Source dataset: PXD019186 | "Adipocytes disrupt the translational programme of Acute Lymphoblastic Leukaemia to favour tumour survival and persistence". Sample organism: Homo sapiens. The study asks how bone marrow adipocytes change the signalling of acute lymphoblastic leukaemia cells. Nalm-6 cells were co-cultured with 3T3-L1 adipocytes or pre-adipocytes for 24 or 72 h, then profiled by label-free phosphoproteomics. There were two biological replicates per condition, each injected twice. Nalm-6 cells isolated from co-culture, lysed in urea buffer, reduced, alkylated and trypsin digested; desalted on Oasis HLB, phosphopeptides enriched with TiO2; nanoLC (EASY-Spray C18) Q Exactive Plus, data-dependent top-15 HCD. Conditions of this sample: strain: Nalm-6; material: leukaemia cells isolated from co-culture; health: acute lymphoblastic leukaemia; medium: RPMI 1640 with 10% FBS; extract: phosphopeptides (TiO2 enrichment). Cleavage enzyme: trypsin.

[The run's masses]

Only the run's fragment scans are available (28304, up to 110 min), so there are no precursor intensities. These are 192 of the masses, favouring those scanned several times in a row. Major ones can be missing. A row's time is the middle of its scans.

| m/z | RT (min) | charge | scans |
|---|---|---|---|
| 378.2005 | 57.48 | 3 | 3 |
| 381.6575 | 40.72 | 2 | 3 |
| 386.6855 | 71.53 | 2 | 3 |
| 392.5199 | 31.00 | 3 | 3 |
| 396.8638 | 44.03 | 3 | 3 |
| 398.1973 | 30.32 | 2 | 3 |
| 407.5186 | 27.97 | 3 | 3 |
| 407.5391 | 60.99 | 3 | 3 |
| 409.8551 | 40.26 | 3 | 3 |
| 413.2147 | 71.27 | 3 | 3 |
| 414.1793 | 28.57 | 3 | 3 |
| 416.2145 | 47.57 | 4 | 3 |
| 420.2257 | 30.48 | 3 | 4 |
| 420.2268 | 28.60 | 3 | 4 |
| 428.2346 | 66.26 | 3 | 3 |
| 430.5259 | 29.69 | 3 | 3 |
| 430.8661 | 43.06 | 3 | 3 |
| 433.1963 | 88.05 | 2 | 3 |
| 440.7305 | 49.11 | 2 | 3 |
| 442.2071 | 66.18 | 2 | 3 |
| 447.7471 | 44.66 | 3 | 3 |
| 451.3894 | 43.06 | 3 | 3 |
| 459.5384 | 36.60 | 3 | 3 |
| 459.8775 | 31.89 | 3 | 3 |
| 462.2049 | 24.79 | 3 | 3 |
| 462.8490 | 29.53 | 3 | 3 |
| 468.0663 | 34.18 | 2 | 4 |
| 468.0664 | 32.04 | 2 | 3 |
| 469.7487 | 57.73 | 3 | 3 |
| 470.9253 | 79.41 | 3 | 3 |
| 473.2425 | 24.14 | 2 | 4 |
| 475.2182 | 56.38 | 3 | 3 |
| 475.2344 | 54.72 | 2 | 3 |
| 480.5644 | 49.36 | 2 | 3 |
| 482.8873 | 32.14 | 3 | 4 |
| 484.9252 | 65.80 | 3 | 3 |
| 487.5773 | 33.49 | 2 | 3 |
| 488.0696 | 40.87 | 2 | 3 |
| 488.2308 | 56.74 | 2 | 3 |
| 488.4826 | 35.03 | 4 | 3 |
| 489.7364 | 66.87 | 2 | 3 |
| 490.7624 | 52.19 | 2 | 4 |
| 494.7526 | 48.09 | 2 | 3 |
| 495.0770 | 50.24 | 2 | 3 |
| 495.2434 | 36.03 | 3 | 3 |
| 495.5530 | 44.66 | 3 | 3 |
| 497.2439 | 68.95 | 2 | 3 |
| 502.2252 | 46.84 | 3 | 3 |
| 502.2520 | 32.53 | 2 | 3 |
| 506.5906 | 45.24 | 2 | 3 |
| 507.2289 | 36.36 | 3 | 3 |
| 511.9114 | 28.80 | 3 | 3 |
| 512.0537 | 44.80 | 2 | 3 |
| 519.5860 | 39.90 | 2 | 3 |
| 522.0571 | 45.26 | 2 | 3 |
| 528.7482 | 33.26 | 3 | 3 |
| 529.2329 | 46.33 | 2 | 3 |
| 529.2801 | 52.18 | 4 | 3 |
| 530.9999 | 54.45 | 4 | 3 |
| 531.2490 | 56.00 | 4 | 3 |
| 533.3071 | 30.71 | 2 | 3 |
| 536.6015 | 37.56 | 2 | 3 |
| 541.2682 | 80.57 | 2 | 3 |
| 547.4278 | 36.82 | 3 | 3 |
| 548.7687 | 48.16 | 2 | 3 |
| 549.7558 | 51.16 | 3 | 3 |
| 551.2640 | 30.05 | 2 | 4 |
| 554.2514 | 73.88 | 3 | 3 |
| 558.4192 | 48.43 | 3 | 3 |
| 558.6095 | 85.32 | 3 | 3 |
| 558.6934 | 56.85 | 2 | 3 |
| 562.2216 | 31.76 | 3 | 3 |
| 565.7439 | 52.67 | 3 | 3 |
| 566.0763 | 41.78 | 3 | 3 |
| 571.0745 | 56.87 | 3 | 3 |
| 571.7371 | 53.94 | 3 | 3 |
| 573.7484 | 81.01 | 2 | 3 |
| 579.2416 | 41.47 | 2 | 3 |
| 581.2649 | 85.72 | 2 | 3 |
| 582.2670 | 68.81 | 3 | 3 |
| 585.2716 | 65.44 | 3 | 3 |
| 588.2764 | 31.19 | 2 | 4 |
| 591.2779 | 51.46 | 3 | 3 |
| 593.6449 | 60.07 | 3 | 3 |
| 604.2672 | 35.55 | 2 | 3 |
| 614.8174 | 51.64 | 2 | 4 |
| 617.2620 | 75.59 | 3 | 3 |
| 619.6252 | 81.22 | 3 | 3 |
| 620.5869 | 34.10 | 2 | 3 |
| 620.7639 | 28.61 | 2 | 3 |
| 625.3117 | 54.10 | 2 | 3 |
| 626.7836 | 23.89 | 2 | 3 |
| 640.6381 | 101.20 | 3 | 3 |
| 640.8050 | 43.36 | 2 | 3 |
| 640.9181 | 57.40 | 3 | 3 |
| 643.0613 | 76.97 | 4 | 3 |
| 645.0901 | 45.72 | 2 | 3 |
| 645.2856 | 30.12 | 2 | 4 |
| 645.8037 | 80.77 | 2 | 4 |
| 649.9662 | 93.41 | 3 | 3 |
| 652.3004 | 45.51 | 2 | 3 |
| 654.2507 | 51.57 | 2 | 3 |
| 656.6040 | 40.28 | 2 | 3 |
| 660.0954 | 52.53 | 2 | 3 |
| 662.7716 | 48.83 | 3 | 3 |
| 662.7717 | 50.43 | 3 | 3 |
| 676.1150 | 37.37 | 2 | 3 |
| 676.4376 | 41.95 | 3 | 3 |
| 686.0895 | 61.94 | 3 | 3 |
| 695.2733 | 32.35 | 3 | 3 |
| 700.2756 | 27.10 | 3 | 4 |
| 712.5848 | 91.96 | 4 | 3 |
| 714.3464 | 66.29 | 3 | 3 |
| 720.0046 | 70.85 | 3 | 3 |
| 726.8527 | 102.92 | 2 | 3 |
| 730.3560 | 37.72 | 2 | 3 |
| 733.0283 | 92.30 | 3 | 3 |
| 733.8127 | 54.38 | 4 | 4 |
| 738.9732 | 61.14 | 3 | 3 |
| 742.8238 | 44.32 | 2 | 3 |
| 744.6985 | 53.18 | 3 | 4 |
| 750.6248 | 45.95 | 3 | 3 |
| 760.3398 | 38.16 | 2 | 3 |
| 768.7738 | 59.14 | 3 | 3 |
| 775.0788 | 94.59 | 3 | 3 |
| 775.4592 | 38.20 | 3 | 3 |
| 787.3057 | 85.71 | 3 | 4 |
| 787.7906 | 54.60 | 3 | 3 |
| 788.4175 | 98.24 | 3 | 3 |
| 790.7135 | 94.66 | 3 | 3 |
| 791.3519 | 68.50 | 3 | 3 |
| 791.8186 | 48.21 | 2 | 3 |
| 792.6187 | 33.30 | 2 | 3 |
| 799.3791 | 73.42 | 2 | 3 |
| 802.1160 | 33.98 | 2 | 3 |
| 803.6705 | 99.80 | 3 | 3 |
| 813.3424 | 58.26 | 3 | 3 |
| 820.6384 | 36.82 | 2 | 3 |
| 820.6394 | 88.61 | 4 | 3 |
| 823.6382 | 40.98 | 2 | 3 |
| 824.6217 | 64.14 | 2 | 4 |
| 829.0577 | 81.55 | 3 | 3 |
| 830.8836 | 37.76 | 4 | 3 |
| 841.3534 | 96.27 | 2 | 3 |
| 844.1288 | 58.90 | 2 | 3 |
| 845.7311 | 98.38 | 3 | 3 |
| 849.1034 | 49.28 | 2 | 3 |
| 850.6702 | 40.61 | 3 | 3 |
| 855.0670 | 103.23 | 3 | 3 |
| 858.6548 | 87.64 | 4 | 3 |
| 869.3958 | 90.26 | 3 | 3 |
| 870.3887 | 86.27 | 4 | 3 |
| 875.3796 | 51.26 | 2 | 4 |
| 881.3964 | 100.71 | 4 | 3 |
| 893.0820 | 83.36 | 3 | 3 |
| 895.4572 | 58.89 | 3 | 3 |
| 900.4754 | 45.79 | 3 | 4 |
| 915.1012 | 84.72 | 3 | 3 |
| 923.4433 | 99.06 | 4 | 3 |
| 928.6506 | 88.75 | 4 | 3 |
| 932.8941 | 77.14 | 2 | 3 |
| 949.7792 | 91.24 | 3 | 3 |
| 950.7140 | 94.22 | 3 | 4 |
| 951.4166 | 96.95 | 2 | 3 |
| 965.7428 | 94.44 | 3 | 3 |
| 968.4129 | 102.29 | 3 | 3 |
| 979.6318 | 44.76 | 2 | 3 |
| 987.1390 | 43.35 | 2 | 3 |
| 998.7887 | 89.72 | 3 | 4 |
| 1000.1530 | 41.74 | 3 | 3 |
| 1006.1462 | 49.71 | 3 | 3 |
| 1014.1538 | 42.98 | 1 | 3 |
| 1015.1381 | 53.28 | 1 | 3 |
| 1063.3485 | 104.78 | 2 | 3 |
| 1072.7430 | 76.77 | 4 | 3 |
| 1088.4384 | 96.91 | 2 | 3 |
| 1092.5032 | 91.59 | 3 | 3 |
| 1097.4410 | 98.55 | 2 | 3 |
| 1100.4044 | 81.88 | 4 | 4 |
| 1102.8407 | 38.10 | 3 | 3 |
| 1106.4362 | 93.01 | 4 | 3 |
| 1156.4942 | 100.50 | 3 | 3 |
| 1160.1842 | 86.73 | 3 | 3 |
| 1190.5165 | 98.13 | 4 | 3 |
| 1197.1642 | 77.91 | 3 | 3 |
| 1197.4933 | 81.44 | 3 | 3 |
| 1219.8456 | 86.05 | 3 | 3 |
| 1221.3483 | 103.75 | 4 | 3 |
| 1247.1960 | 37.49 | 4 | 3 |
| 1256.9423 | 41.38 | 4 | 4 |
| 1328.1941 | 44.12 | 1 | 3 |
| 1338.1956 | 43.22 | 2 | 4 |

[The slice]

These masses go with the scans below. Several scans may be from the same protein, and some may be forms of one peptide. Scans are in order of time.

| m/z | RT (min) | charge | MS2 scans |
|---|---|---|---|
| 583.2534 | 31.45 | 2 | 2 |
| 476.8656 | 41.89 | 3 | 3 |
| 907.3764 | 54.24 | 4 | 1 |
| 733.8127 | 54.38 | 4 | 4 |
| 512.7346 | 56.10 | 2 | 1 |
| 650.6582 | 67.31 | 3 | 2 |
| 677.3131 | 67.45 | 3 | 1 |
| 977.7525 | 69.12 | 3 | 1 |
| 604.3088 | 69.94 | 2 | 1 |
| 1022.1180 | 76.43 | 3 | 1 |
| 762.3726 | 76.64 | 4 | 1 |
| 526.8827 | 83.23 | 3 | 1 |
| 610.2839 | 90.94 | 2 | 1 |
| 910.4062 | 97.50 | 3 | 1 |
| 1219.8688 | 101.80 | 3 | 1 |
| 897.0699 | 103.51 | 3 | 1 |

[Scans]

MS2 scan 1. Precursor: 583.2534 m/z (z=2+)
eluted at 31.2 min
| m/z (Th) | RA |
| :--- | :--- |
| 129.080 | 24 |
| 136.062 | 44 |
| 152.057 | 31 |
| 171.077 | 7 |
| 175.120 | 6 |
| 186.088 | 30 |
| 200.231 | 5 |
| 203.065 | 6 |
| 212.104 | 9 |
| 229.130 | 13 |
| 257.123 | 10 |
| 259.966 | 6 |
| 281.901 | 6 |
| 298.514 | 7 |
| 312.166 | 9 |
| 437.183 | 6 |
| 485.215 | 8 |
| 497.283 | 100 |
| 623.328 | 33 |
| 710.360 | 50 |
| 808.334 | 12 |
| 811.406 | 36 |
Best candidate: GAGATSGS[Phospho]PPAGR
Posterior probability: 0.98
Protein: Methylated-DNA--protein-cysteine methyltransferase (MGMT, P16455)
Annotated peaks: y1+ at 175.120, y5+ at 497.283, y8+ at 808.334, b3+ at 186.088, b4+ at 257.123, y7-H3PO4+ at 623.328, y7-H3PO4++ at 312.166, y8-H3PO4+ at 710.360, y9-H3PO4+ at 811.406, a4+ at 229.130

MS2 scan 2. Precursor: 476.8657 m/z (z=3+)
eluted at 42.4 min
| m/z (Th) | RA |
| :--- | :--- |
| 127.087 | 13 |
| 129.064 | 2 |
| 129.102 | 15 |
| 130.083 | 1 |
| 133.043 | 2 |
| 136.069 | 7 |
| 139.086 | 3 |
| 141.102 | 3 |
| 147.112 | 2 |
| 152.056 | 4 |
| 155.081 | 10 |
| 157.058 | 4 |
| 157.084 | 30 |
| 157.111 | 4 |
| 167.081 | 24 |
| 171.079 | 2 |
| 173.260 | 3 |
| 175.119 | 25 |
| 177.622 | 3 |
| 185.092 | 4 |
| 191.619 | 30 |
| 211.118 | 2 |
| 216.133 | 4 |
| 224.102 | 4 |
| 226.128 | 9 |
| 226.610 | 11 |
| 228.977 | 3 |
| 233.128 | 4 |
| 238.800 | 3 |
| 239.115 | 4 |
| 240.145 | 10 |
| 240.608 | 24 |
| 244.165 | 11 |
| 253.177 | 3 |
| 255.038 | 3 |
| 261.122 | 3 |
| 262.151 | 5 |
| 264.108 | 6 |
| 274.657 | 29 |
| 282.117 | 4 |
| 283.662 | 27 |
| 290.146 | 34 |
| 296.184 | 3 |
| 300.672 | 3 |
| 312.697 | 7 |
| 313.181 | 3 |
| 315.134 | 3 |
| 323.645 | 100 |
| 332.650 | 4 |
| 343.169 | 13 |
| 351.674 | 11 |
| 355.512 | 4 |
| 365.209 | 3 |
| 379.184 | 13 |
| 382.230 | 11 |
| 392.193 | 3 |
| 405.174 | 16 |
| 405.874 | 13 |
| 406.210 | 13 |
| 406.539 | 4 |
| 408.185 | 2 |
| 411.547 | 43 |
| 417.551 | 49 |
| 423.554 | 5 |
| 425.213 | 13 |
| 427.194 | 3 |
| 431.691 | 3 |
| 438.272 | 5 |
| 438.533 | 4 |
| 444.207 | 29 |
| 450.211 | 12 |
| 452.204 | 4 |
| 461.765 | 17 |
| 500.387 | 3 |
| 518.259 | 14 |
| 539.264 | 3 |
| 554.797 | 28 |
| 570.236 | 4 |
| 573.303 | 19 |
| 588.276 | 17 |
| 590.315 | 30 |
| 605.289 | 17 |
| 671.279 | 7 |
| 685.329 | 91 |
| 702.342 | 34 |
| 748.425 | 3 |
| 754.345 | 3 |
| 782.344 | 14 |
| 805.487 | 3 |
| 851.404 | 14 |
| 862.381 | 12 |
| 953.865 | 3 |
Best candidate: SS[Phospho]PSKC[Carbamidomethyl]PSLDDR
Posterior probability: 0.90
Other contenders: S[Phospho]SPSKC[Carbamidomethyl]PSLDDR (0.05)
Protein: Breast cancer type 1 susceptibility protein (BRCA1, P38398)
Annotated peaks, assuming the first: y1+ at 175.119, y2+ at 290.146, y3+ at 405.174, y4+ at 518.259, y5+ at 605.289, y6+ at 702.342, y6++ at 351.674, y7+ at 862.381, y7++ at 431.691, y11++ at 671.279, b2+ at 255.038, b2-H3PO4+ at 157.058, precursor-H3PO4+++ at 444.207, Imm-C(cam) at 133.043

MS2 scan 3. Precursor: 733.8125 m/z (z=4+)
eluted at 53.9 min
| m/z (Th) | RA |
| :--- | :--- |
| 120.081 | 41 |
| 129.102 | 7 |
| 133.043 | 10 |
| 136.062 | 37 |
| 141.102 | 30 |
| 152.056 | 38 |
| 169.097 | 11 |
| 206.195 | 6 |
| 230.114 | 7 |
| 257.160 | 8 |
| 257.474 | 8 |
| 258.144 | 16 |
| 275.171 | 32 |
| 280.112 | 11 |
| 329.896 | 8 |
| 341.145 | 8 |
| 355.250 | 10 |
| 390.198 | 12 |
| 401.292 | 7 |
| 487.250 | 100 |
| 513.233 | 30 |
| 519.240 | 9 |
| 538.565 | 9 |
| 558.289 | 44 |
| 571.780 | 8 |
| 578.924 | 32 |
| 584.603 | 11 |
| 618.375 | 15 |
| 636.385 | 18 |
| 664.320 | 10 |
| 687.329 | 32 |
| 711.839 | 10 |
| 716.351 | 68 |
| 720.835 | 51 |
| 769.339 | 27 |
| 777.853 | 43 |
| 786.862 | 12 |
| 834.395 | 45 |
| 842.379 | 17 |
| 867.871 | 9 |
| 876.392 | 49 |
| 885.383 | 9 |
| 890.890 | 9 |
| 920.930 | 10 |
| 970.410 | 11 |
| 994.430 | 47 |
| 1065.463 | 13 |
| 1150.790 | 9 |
Best candidate: S[Phospho]VEDVRPHHTDANNQSAC[Carbamidomethyl]FEAPDQK
Posterior probability: 0.95
Protein: Protein PRRC2C (PRRC2C, Q9Y520)
Annotated peaks: y2+ at 275.171, y3+ at 390.198, y4+ at 487.250, y5+ at 558.289, y6+ at 687.329, y7+ at 834.395, y8+ at 994.430, y9+ at 1065.463, y1-H2O+ at 129.102, y2-H2O+ at 257.160, y2-NH3+ at 258.144, b2-H3PO4+ at 169.097, b13-H3PO4++ at 720.835, b14-H3PO4++ at 777.853, int. PDQ at 341.145, Imm-F at 120.081, Imm-C(cam) at 133.043

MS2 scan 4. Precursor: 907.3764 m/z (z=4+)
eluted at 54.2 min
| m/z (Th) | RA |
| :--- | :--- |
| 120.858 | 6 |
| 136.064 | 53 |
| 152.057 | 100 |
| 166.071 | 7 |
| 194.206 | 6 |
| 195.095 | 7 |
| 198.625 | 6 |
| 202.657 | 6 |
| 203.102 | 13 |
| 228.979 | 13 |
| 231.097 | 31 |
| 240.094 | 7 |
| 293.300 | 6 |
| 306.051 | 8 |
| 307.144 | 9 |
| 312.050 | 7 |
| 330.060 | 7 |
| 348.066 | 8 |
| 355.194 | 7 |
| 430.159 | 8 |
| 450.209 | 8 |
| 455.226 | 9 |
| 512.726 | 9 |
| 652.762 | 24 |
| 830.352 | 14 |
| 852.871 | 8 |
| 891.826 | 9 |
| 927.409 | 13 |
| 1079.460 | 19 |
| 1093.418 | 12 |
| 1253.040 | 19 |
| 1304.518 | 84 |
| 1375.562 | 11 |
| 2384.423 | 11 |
Best candidate: TEESKADS[Phospho]PPPSYPTQQAEQAPNTC[Carbamidomethyl]EC[Carbamidomethyl]HVC[Carbamidomethyl]K
Posterior probability: 0.75
Other contenders: TEES[Phospho]KADSPPPSYPTQQAEQAPNTC[Carbamidomethyl]EC[Carbamidomethyl]HVC[Carbamidomethyl]K (0.10)
Protein: Protein FAM193A (FAM193A, P78312)
Annotated peaks, assuming the first: y2+ at 307.144, y8+ at 1093.418, y10+ at 1304.518, y10++ at 652.762, y11+ at 1375.562, y18++ at 1079.460, y21++ at 1253.040, b2+ at 231.097, y3-NH3++ at 195.095, b8-H3PO4+ at 830.352, b9-H3PO4+ at 927.409, b10-H3PO4++ at 512.726, a2+ at 203.102, int. PTQQ at 455.226

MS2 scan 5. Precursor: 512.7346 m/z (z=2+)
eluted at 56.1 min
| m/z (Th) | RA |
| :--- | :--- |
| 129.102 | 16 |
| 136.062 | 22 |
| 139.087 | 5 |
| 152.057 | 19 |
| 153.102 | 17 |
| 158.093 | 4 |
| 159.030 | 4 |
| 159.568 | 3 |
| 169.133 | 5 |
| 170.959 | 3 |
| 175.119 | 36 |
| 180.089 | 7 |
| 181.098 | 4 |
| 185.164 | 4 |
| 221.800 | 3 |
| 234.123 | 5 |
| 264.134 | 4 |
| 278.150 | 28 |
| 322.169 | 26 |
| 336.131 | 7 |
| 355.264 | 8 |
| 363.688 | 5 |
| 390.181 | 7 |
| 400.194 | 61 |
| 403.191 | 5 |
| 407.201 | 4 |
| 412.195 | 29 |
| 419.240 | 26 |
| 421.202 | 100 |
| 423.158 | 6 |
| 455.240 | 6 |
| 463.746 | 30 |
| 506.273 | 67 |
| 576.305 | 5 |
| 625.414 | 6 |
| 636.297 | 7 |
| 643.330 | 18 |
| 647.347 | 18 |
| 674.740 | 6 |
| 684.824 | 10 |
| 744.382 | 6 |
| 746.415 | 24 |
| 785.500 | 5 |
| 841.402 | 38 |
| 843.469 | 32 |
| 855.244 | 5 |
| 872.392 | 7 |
Best candidate: LS[Phospho]THSPFR
Posterior probability: 0.85
Other contenders: LST[Phospho]HSPFR (0.15)
Protein: Protein 4.1 (EPB41, P11171)
Annotated peaks, assuming the first: y1+ at 175.119, y3+ at 419.240, y4+ at 506.273, y5+ at 643.330, y5++ at 322.169, y6+ at 744.382, y1-NH3+ at 158.093, y6-H2O++ at 363.688, y7-H3PO4++ at 407.201, precursor-H3PO4++ at 463.746

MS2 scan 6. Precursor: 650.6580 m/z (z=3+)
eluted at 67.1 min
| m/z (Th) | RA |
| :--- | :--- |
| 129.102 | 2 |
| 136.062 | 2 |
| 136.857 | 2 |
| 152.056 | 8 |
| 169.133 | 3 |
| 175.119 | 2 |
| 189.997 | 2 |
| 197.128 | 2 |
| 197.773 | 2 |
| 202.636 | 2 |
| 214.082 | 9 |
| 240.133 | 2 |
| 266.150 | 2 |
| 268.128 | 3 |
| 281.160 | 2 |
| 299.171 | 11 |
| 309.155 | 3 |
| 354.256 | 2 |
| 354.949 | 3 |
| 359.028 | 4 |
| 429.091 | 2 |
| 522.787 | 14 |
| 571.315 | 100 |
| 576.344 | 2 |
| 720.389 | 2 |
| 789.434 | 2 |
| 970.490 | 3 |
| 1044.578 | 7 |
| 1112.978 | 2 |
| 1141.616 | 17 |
Best candidate: S[Phospho]SGLSTPVPPSAGHLAHVR
Posterior probability: 0.25
Other contenders: SSGLST[Phospho]PVPPSAGHLAHVR (0.25); SS[Phospho]GLSTPVPPSAGHLAHVR (0.20); SSGLS[Phospho]TPVPPSAGHLAHVR (0.15)
Protein: KN motif and ankyrin repeat domain-containing protein 2 (KANK2, Q63ZY3)
Annotated peaks, assuming the first: y1+ at 175.119, y7+ at 789.434, y10+ at 1044.578, y10++ at 522.787, y11+ at 1141.616, y11++ at 571.315, b3-H3PO4+ at 214.082, int. PV-CO at 169.133, int. PV at 197.128

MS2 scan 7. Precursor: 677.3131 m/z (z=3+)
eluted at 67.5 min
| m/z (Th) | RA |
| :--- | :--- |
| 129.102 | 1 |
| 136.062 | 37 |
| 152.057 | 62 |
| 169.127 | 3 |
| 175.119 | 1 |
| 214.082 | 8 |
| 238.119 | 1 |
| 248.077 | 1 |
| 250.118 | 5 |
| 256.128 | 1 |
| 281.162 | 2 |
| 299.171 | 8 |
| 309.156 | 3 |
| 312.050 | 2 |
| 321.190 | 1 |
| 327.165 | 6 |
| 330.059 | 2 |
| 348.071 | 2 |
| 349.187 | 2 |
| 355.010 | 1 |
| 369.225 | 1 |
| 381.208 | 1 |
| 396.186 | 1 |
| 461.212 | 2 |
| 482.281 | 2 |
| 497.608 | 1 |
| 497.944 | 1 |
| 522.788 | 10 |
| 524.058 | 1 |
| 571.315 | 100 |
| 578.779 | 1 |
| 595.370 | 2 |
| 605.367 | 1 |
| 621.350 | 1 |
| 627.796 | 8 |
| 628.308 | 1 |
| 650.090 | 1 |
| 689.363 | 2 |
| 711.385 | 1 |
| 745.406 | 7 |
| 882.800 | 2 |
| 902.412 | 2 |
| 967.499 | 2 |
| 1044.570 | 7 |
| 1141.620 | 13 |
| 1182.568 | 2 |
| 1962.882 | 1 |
Best candidate: S[Phospho]SGLST[Phospho]PVPPSAGHLAHVR
Posterior probability: 0.35
Other contenders: S[Phospho]SGLS[Phospho]TPVPPSAGHLAHVR (0.20); SS[Phospho]GLST[Phospho]PVPPSAGHLAHVR (0.20); SS[Phospho]GLS[Phospho]TPVPPSAGHLAHVR (0.10)
Protein: KN motif and ankyrin repeat domain-containing protein 2 (KANK2, Q63ZY3)
Annotated peaks, assuming the first: y1+ at 175.119, y4+ at 482.281, y5+ at 595.370, y10+ at 1044.570, y10++ at 522.788, y11+ at 1141.620, y11++ at 571.315, b3-H3PO4+ at 214.082, b4-H3PO4+ at 327.165, int. PSA-H2O at 238.119, int. PSA at 256.128

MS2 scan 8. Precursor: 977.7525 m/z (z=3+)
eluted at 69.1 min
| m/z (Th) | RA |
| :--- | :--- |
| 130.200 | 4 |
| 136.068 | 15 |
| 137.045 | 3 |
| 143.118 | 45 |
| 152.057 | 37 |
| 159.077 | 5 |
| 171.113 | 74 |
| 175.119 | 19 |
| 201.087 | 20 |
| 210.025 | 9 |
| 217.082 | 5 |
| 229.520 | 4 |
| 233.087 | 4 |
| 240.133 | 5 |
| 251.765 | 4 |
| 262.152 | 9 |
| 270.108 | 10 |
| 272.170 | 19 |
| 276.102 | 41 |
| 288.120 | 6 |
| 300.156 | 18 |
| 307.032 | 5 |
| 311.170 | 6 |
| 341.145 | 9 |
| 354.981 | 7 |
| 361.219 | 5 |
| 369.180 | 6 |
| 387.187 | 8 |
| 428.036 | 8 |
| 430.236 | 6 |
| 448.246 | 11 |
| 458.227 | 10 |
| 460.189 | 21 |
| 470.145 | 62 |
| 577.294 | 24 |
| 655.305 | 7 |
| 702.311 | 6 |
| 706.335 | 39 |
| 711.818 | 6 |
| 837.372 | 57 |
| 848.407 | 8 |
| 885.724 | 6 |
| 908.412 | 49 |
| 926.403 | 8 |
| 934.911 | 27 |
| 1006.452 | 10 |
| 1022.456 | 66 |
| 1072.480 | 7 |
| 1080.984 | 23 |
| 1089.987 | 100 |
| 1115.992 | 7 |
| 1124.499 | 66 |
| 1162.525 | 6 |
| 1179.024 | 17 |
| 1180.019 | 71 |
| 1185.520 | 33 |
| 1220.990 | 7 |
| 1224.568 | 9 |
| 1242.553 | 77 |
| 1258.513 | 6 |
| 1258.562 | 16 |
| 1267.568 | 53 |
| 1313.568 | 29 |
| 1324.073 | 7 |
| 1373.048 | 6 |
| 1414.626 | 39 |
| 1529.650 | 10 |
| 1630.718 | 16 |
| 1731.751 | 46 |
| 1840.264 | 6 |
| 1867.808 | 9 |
Best candidate: VAESAQS[Phospho]PAAAHTTDTAGYNAMEESVSR
Posterior probability: 0.99
Protein: Breast cancer type 1 susceptibility protein (BRCA1, P38398)
Annotated peaks: y1+ at 175.119, y2+ at 262.152, y3+ at 361.219, y4+ at 448.246, y5+ at 577.294, y6+ at 706.335, y7+ at 837.372, y8+ at 908.412, y9+ at 1022.456, y10+ at 1185.520, y11+ at 1242.553, y12+ at 1313.568, y13+ at 1414.626, y14+ at 1529.650, y15+ at 1630.718, y16+ at 1731.751, y17++ at 934.911, y21++ at 1089.987, b2+ at 171.113, b3+ at 300.156, b4+ at 387.187, b5+ at 458.227, y4-H2O+ at 430.236, y17-NH3++ at 926.403, y21-H2O++ at 1080.984, y22-H3PO4++ at 1124.499, y25-H3PO4++ at 1267.568, b4-H2O+ at 369.180, b7-H3PO4+ at 655.305, a2+ at 143.118, int. SA at 159.077, int. AE at 201.087, int. ES at 217.082, int. PAA at 240.133, int. AES-H2O at 270.108, int. AES at 288.120, int. PAAA at 311.170

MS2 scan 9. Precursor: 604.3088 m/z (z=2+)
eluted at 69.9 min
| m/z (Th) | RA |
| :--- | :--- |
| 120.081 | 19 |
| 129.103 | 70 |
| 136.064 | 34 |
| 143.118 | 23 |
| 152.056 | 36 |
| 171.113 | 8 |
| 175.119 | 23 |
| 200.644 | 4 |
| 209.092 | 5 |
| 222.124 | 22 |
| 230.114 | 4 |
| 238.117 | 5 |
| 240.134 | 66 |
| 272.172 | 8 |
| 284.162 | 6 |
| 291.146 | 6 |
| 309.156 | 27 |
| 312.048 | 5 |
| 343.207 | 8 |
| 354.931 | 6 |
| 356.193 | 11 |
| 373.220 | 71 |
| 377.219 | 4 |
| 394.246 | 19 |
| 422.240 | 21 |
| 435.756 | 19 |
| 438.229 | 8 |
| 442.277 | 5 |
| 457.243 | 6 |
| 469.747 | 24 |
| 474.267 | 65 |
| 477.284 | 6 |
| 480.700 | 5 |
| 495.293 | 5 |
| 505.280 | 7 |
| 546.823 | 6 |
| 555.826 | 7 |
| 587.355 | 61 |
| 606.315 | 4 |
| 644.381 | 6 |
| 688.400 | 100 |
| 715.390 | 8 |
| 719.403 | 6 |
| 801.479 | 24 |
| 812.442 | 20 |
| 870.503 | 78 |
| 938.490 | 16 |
Best candidate: [Gln->pyro-Glu]-QKS[Phospho]LTLTPTR
Posterior probability: 0.99
Protein: Girdin (CCDC88A, Q3V6T2)
Annotated peaks: y1+ at 175.119, y3+ at 373.220, y4+ at 474.267, y5+ at 587.355, y6+ at 688.400, y7+ at 801.479, b2+ at 240.134, y3-NH3+ at 356.193, y4-NH3+ at 457.243, y8-H3PO4+ at 870.503, y8-H3PO4++ at 435.756, b2-H2O+ at 222.124, b3-H3PO4+ at 309.156, b4-H3PO4+ at 422.240

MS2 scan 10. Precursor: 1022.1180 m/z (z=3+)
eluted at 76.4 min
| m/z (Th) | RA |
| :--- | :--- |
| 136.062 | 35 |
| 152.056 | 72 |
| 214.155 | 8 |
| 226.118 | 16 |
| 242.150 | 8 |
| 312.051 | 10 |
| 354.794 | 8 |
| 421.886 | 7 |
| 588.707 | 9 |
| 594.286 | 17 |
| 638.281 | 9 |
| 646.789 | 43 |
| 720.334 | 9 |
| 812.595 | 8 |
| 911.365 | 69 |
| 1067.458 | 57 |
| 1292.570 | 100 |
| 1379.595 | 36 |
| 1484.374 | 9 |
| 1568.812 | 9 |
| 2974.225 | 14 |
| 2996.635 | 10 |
Best candidate: QLVNNKDTTS[Phospho]FEDISPQGVSDDSSTGSR
Posterior probability: 0.25
Other contenders: QLVNNKDT[Phospho]TSFEDISPQGVSDDSSTGSR (0.15); QLVNNKDTT[Phospho]SFEDISPQGVSDDSSTGSR (0.15); QLVNNKDTTSFEDIS[Phospho]PQGVSDDSSTGSR (0.05)
Protein: Girdin (CCDC88A, Q3V6T2), if the peptide is right
Annotated peaks, assuming the first: y6+ at 594.286, y9+ at 911.365, y11+ at 1067.458, y13+ at 1292.570, y13++ at 646.789, y14+ at 1379.595, b2+ at 242.150, y13-NH3++ at 638.281, a2+ at 214.155, int. PQ at 226.118

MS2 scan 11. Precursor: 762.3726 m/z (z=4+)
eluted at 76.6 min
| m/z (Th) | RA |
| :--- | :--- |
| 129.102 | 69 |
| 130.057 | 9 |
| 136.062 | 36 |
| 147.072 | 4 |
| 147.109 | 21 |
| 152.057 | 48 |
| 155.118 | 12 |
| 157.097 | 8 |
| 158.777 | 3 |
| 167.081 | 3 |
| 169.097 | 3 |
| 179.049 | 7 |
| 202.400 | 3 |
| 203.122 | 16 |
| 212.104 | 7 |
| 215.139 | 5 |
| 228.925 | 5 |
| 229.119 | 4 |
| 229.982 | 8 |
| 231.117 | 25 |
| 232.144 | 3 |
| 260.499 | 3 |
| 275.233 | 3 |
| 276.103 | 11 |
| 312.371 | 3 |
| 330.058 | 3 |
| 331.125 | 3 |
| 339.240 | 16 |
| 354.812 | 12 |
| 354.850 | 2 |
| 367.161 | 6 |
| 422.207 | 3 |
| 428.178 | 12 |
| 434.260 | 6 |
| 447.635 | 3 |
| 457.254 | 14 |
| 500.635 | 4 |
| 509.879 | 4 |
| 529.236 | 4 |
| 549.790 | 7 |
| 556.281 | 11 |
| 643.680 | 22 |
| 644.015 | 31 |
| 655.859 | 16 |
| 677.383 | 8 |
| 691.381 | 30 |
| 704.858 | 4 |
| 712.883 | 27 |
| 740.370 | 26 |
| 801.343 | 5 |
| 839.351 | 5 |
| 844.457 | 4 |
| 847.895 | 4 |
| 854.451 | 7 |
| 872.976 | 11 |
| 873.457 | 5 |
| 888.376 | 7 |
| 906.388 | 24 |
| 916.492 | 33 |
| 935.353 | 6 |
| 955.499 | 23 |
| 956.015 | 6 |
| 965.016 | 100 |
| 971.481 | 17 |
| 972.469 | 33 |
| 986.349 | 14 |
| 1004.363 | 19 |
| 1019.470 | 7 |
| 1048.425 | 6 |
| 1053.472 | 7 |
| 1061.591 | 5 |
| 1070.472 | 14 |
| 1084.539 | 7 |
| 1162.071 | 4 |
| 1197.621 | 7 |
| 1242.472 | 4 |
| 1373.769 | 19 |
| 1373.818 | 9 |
Best candidate: KYS[Phospho]EVDDSLPSGGEKPSKNETGLLSSIK isolated at M+1
Posterior probability: 0.75
Other contenders: KYSEVDDS[Phospho]LPSGGEKPSKNETGLLSSIK isolated at M+1 (0.10)
Protein: CTD small phosphatase-like protein 2 (CTDSPL2, Q05D32)
Annotated peaks, assuming the first: y4+ at 434.260, y10+ at 1061.591, y13+ at 1373.769, y16++ at 844.457, y17++ at 872.976, y18++ at 916.492, y19++ at 965.016, y19+++ at 643.680, b8+ at 1004.363, y1-H2O+ at 129.102, y19-H2O++ at 956.015, b8-H3PO4+ at 906.388, b8-H2O+ at 986.349, b9-H3PO4+ at 1019.470, int. SGGE at 331.125, int. PSGGE at 428.178, y19+++ isotope at 644.015

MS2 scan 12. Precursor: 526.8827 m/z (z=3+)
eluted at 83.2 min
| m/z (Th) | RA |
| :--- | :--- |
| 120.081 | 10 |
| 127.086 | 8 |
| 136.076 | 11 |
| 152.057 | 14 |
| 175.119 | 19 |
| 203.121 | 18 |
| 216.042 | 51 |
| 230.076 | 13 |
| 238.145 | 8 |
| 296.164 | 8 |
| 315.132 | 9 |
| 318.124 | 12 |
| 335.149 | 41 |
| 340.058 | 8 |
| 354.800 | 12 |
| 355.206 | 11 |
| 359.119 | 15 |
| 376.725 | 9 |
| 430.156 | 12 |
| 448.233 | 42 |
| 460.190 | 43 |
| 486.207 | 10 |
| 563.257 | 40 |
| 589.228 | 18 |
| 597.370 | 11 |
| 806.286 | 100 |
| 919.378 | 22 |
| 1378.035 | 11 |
Best candidate: GM[Oxidation]PTGEAMVAFES[Phospho]R
Posterior probability: 0.80
Other contenders: GMPTGEAM[Oxidation]VAFES[Phospho]R (0.05)
Protein: RNA-binding protein 12 (RBM12, Q9NTZ6)
Annotated peaks, assuming the first: y1+ at 175.119, y7+ at 919.378, b5+ at 460.190, b6+ at 589.228, Imm-F at 120.081

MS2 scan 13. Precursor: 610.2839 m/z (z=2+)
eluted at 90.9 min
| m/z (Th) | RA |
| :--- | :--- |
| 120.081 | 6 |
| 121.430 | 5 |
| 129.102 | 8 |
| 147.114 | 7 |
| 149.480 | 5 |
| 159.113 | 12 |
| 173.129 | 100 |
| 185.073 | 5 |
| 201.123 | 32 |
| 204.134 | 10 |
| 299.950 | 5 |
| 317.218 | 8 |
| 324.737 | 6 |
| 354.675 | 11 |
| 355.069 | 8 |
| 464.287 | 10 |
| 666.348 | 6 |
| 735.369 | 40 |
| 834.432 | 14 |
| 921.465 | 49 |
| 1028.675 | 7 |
Best candidate: SLSVS[Phospho]SDFLGK
Posterior probability: 0.85
Other contenders: SLSVSS[Phospho]DFLGK (0.15)
Protein: Girdin (CCDC88A, Q3V6T2)
Annotated peaks, assuming the first: y1+ at 147.114, y2+ at 204.134, y3+ at 317.218, y4+ at 464.287, y6+ at 666.348, b2+ at 201.123, y1-H2O+ at 129.102, y7-H3PO4+ at 735.369, y8-H3PO4+ at 834.432, y9-H3PO4+ at 921.465, a2+ at 173.129, Imm-F at 120.081

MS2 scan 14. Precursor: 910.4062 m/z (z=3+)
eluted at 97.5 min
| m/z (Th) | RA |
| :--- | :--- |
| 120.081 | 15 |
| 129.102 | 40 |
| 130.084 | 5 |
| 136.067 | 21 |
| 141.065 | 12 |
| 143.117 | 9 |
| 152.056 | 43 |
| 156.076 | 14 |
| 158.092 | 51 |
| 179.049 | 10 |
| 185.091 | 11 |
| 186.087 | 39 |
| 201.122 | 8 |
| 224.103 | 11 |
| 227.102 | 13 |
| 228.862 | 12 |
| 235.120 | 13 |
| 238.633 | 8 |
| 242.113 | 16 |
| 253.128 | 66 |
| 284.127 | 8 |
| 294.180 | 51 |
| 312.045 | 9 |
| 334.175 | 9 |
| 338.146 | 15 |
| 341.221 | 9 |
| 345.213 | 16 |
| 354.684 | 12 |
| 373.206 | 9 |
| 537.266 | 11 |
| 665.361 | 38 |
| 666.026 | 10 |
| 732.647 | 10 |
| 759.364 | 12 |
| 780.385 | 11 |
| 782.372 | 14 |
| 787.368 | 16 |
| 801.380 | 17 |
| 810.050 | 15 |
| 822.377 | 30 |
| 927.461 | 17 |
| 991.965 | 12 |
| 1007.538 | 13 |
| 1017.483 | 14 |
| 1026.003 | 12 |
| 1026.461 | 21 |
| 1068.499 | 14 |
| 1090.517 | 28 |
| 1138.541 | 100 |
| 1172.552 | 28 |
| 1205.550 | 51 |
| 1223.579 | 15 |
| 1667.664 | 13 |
Best candidate: NATS[Phospho]PQVQRPSFMDYFDKQDFK
Posterior probability: 0.80
Other contenders: NAT[Phospho]SPQVQRPSFMDYFDKQDFK (0.05)
Protein: Serine/threonine-protein kinase 3 (STK3, Q13188)
Annotated peaks, assuming the first: y2+ at 294.180, y4+ at 537.266, y5+ at 665.361, y6+ at 780.385, y7+ at 927.461, y8+ at 1090.517, y9+ at 1205.550, y18++ at 1138.541, b2+ at 186.087, y1-H2O+ at 129.102, y1-NH3+ at 130.084, y16-NH3++ at 1017.483, y20-H3PO4++ at 1223.579, a2+ at 158.092, int. PS at 185.091, Imm-F at 120.081

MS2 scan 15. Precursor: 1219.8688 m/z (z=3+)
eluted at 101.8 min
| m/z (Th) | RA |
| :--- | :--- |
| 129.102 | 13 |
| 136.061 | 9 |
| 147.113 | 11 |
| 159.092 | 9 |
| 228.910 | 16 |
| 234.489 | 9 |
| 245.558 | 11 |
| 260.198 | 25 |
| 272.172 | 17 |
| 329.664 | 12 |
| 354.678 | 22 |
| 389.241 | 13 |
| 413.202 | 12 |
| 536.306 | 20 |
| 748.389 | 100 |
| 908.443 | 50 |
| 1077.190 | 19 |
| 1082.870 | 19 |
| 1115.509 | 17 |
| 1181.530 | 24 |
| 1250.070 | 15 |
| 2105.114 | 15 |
Best candidate: unassigned

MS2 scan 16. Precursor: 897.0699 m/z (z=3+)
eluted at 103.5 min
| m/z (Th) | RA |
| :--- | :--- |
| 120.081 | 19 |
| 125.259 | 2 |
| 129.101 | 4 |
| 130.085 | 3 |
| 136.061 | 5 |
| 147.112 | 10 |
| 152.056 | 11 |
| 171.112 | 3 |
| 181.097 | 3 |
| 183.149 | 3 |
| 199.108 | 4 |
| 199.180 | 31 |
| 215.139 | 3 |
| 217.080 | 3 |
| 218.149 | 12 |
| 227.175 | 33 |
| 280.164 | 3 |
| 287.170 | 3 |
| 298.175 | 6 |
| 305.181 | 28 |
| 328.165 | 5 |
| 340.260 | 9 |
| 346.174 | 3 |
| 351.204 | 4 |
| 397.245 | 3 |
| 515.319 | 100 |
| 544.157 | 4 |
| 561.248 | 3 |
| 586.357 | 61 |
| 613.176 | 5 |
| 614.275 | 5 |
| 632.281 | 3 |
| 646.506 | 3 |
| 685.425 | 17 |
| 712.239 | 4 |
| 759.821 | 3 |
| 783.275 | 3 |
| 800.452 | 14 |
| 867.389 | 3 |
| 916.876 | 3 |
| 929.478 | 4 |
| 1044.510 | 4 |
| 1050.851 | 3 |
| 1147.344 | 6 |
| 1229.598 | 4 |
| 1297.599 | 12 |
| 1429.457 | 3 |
Best candidate: LILTDSGSAPTFC[Carbamidomethyl]S[Phospho]DDEDVAPLSAK
Posterior probability: 0.45
Other contenders: LILTDSGSAPT[Phospho]FC[Carbamidomethyl]SDDEDVAPLSAK (0.15); LILTDSGS[Phospho]APTFC[Carbamidomethyl]SDDEDVAPLSAK (0.15); LILTDS[Phospho]GSAPTFC[Carbamidomethyl]SDDEDVAPLSAK (0.15)
Protein: Protein FAM193A (FAM193A, P78312)
Annotated peaks, assuming the first: y1+ at 147.112, y2+ at 218.149, y3+ at 305.181, y5+ at 515.319, y6+ at 586.357, y7+ at 685.425, y8+ at 800.452, y9+ at 929.478, y10+ at 1044.510, b2+ at 227.175, b3+ at 340.260, y1-H2O+ at 129.101, y1-NH3+ at 130.085, y3-H2O+ at 287.170, y16-H3PO4++ at 867.389, a2+ at 199.180, int. VA at 171.112, int. PT-H2O at 181.097, int. PT at 199.108, int. LT at 215.139, int. TD at 217.080, int. PLS-H2O at 280.164, int. PLS at 298.175, int. PTF-H2O at 328.165, int. PTF at 346.174, Imm-F at 120.081

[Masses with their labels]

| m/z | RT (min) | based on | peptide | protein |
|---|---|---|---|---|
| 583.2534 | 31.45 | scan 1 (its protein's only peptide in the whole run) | GAGATSGS[Phospho]PPAGR | MGMT (rests on one peptide) |
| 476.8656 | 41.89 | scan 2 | SS[Phospho]PSKC[Carbamidomethyl]PSLDDR (site uncertain) | BRCA1 |
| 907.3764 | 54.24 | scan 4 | TEESKADS[Phospho]PPPSYPTQQAEQAPNTC[Carbamidomethyl]EC[Carbamidomethyl]HVC[Carbamidomethyl]K (site uncertain) | FAM193A |
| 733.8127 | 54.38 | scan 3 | S[Phospho]VEDVRPHHTDANNQSAC[Carbamidomethyl]FEAPDQK | PRRC2C |
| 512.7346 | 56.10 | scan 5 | LS[Phospho]THSPFR (site uncertain) | EPB41 |
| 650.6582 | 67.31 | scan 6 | S[Phospho]SGLSTPVPPSAGHLAHVR (site uncertain) | KANK2 |
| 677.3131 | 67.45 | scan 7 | S[Phospho]SGLST[Phospho]PVPPSAGHLAHVR (site uncertain) | KANK2 |
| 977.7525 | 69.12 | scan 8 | VAESAQS[Phospho]PAAAHTTDTAGYNAMEESVSR | BRCA1 |
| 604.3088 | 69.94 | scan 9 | [Gln->pyro-Glu]-QKS[Phospho]LTLTPTR | CCDC88A |
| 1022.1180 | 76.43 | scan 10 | QLVNNKDTTS[Phospho]FEDISPQGVSDDSSTGSR (only a guess) | CCDC88A, if the peptide is right |
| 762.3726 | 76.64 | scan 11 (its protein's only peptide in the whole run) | KYS[Phospho]EVDDSLPSGGEKPSKNETGLLSSIK isolated at M+1 (site uncertain) | CTDSPL2 (rests on one peptide) |
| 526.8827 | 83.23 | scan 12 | GM[Oxidation]PTGEAMVAFES[Phospho]R (site uncertain) | RBM12 |
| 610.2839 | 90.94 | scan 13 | SLSVS[Phospho]SDFLGK (site uncertain) | CCDC88A |
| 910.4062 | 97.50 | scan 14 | NATS[Phospho]PQVQRPSFMDYFDKQDFK (site uncertain) | STK3 |
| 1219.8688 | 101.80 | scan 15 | unlabelled | - |
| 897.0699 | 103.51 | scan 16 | LILTDSGSAPTFC[Carbamidomethyl]S[Phospho]DDEDVAPLSAK (site uncertain) | FAM193A |

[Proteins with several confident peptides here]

- Scans 2 and 8: 2 peptides of Breast cancer type 1 susceptibility protein (BRCA1, P38398). These scans cover residues 1496-1507 and 1607-1634 of its 1863 residues.
- Scans 4 and 16: 2 peptides of Protein FAM193A (FAM193A, P78312). These scans cover residues 280-304 and 386-416 of its 1265 residues.
- Scans 9 and 13: 2 peptides of Girdin (CCDC88A, Q3V6T2). These scans cover residues 1415-1424 and 1713-1723 of its 1871 residues. Scan 10 may belong here too.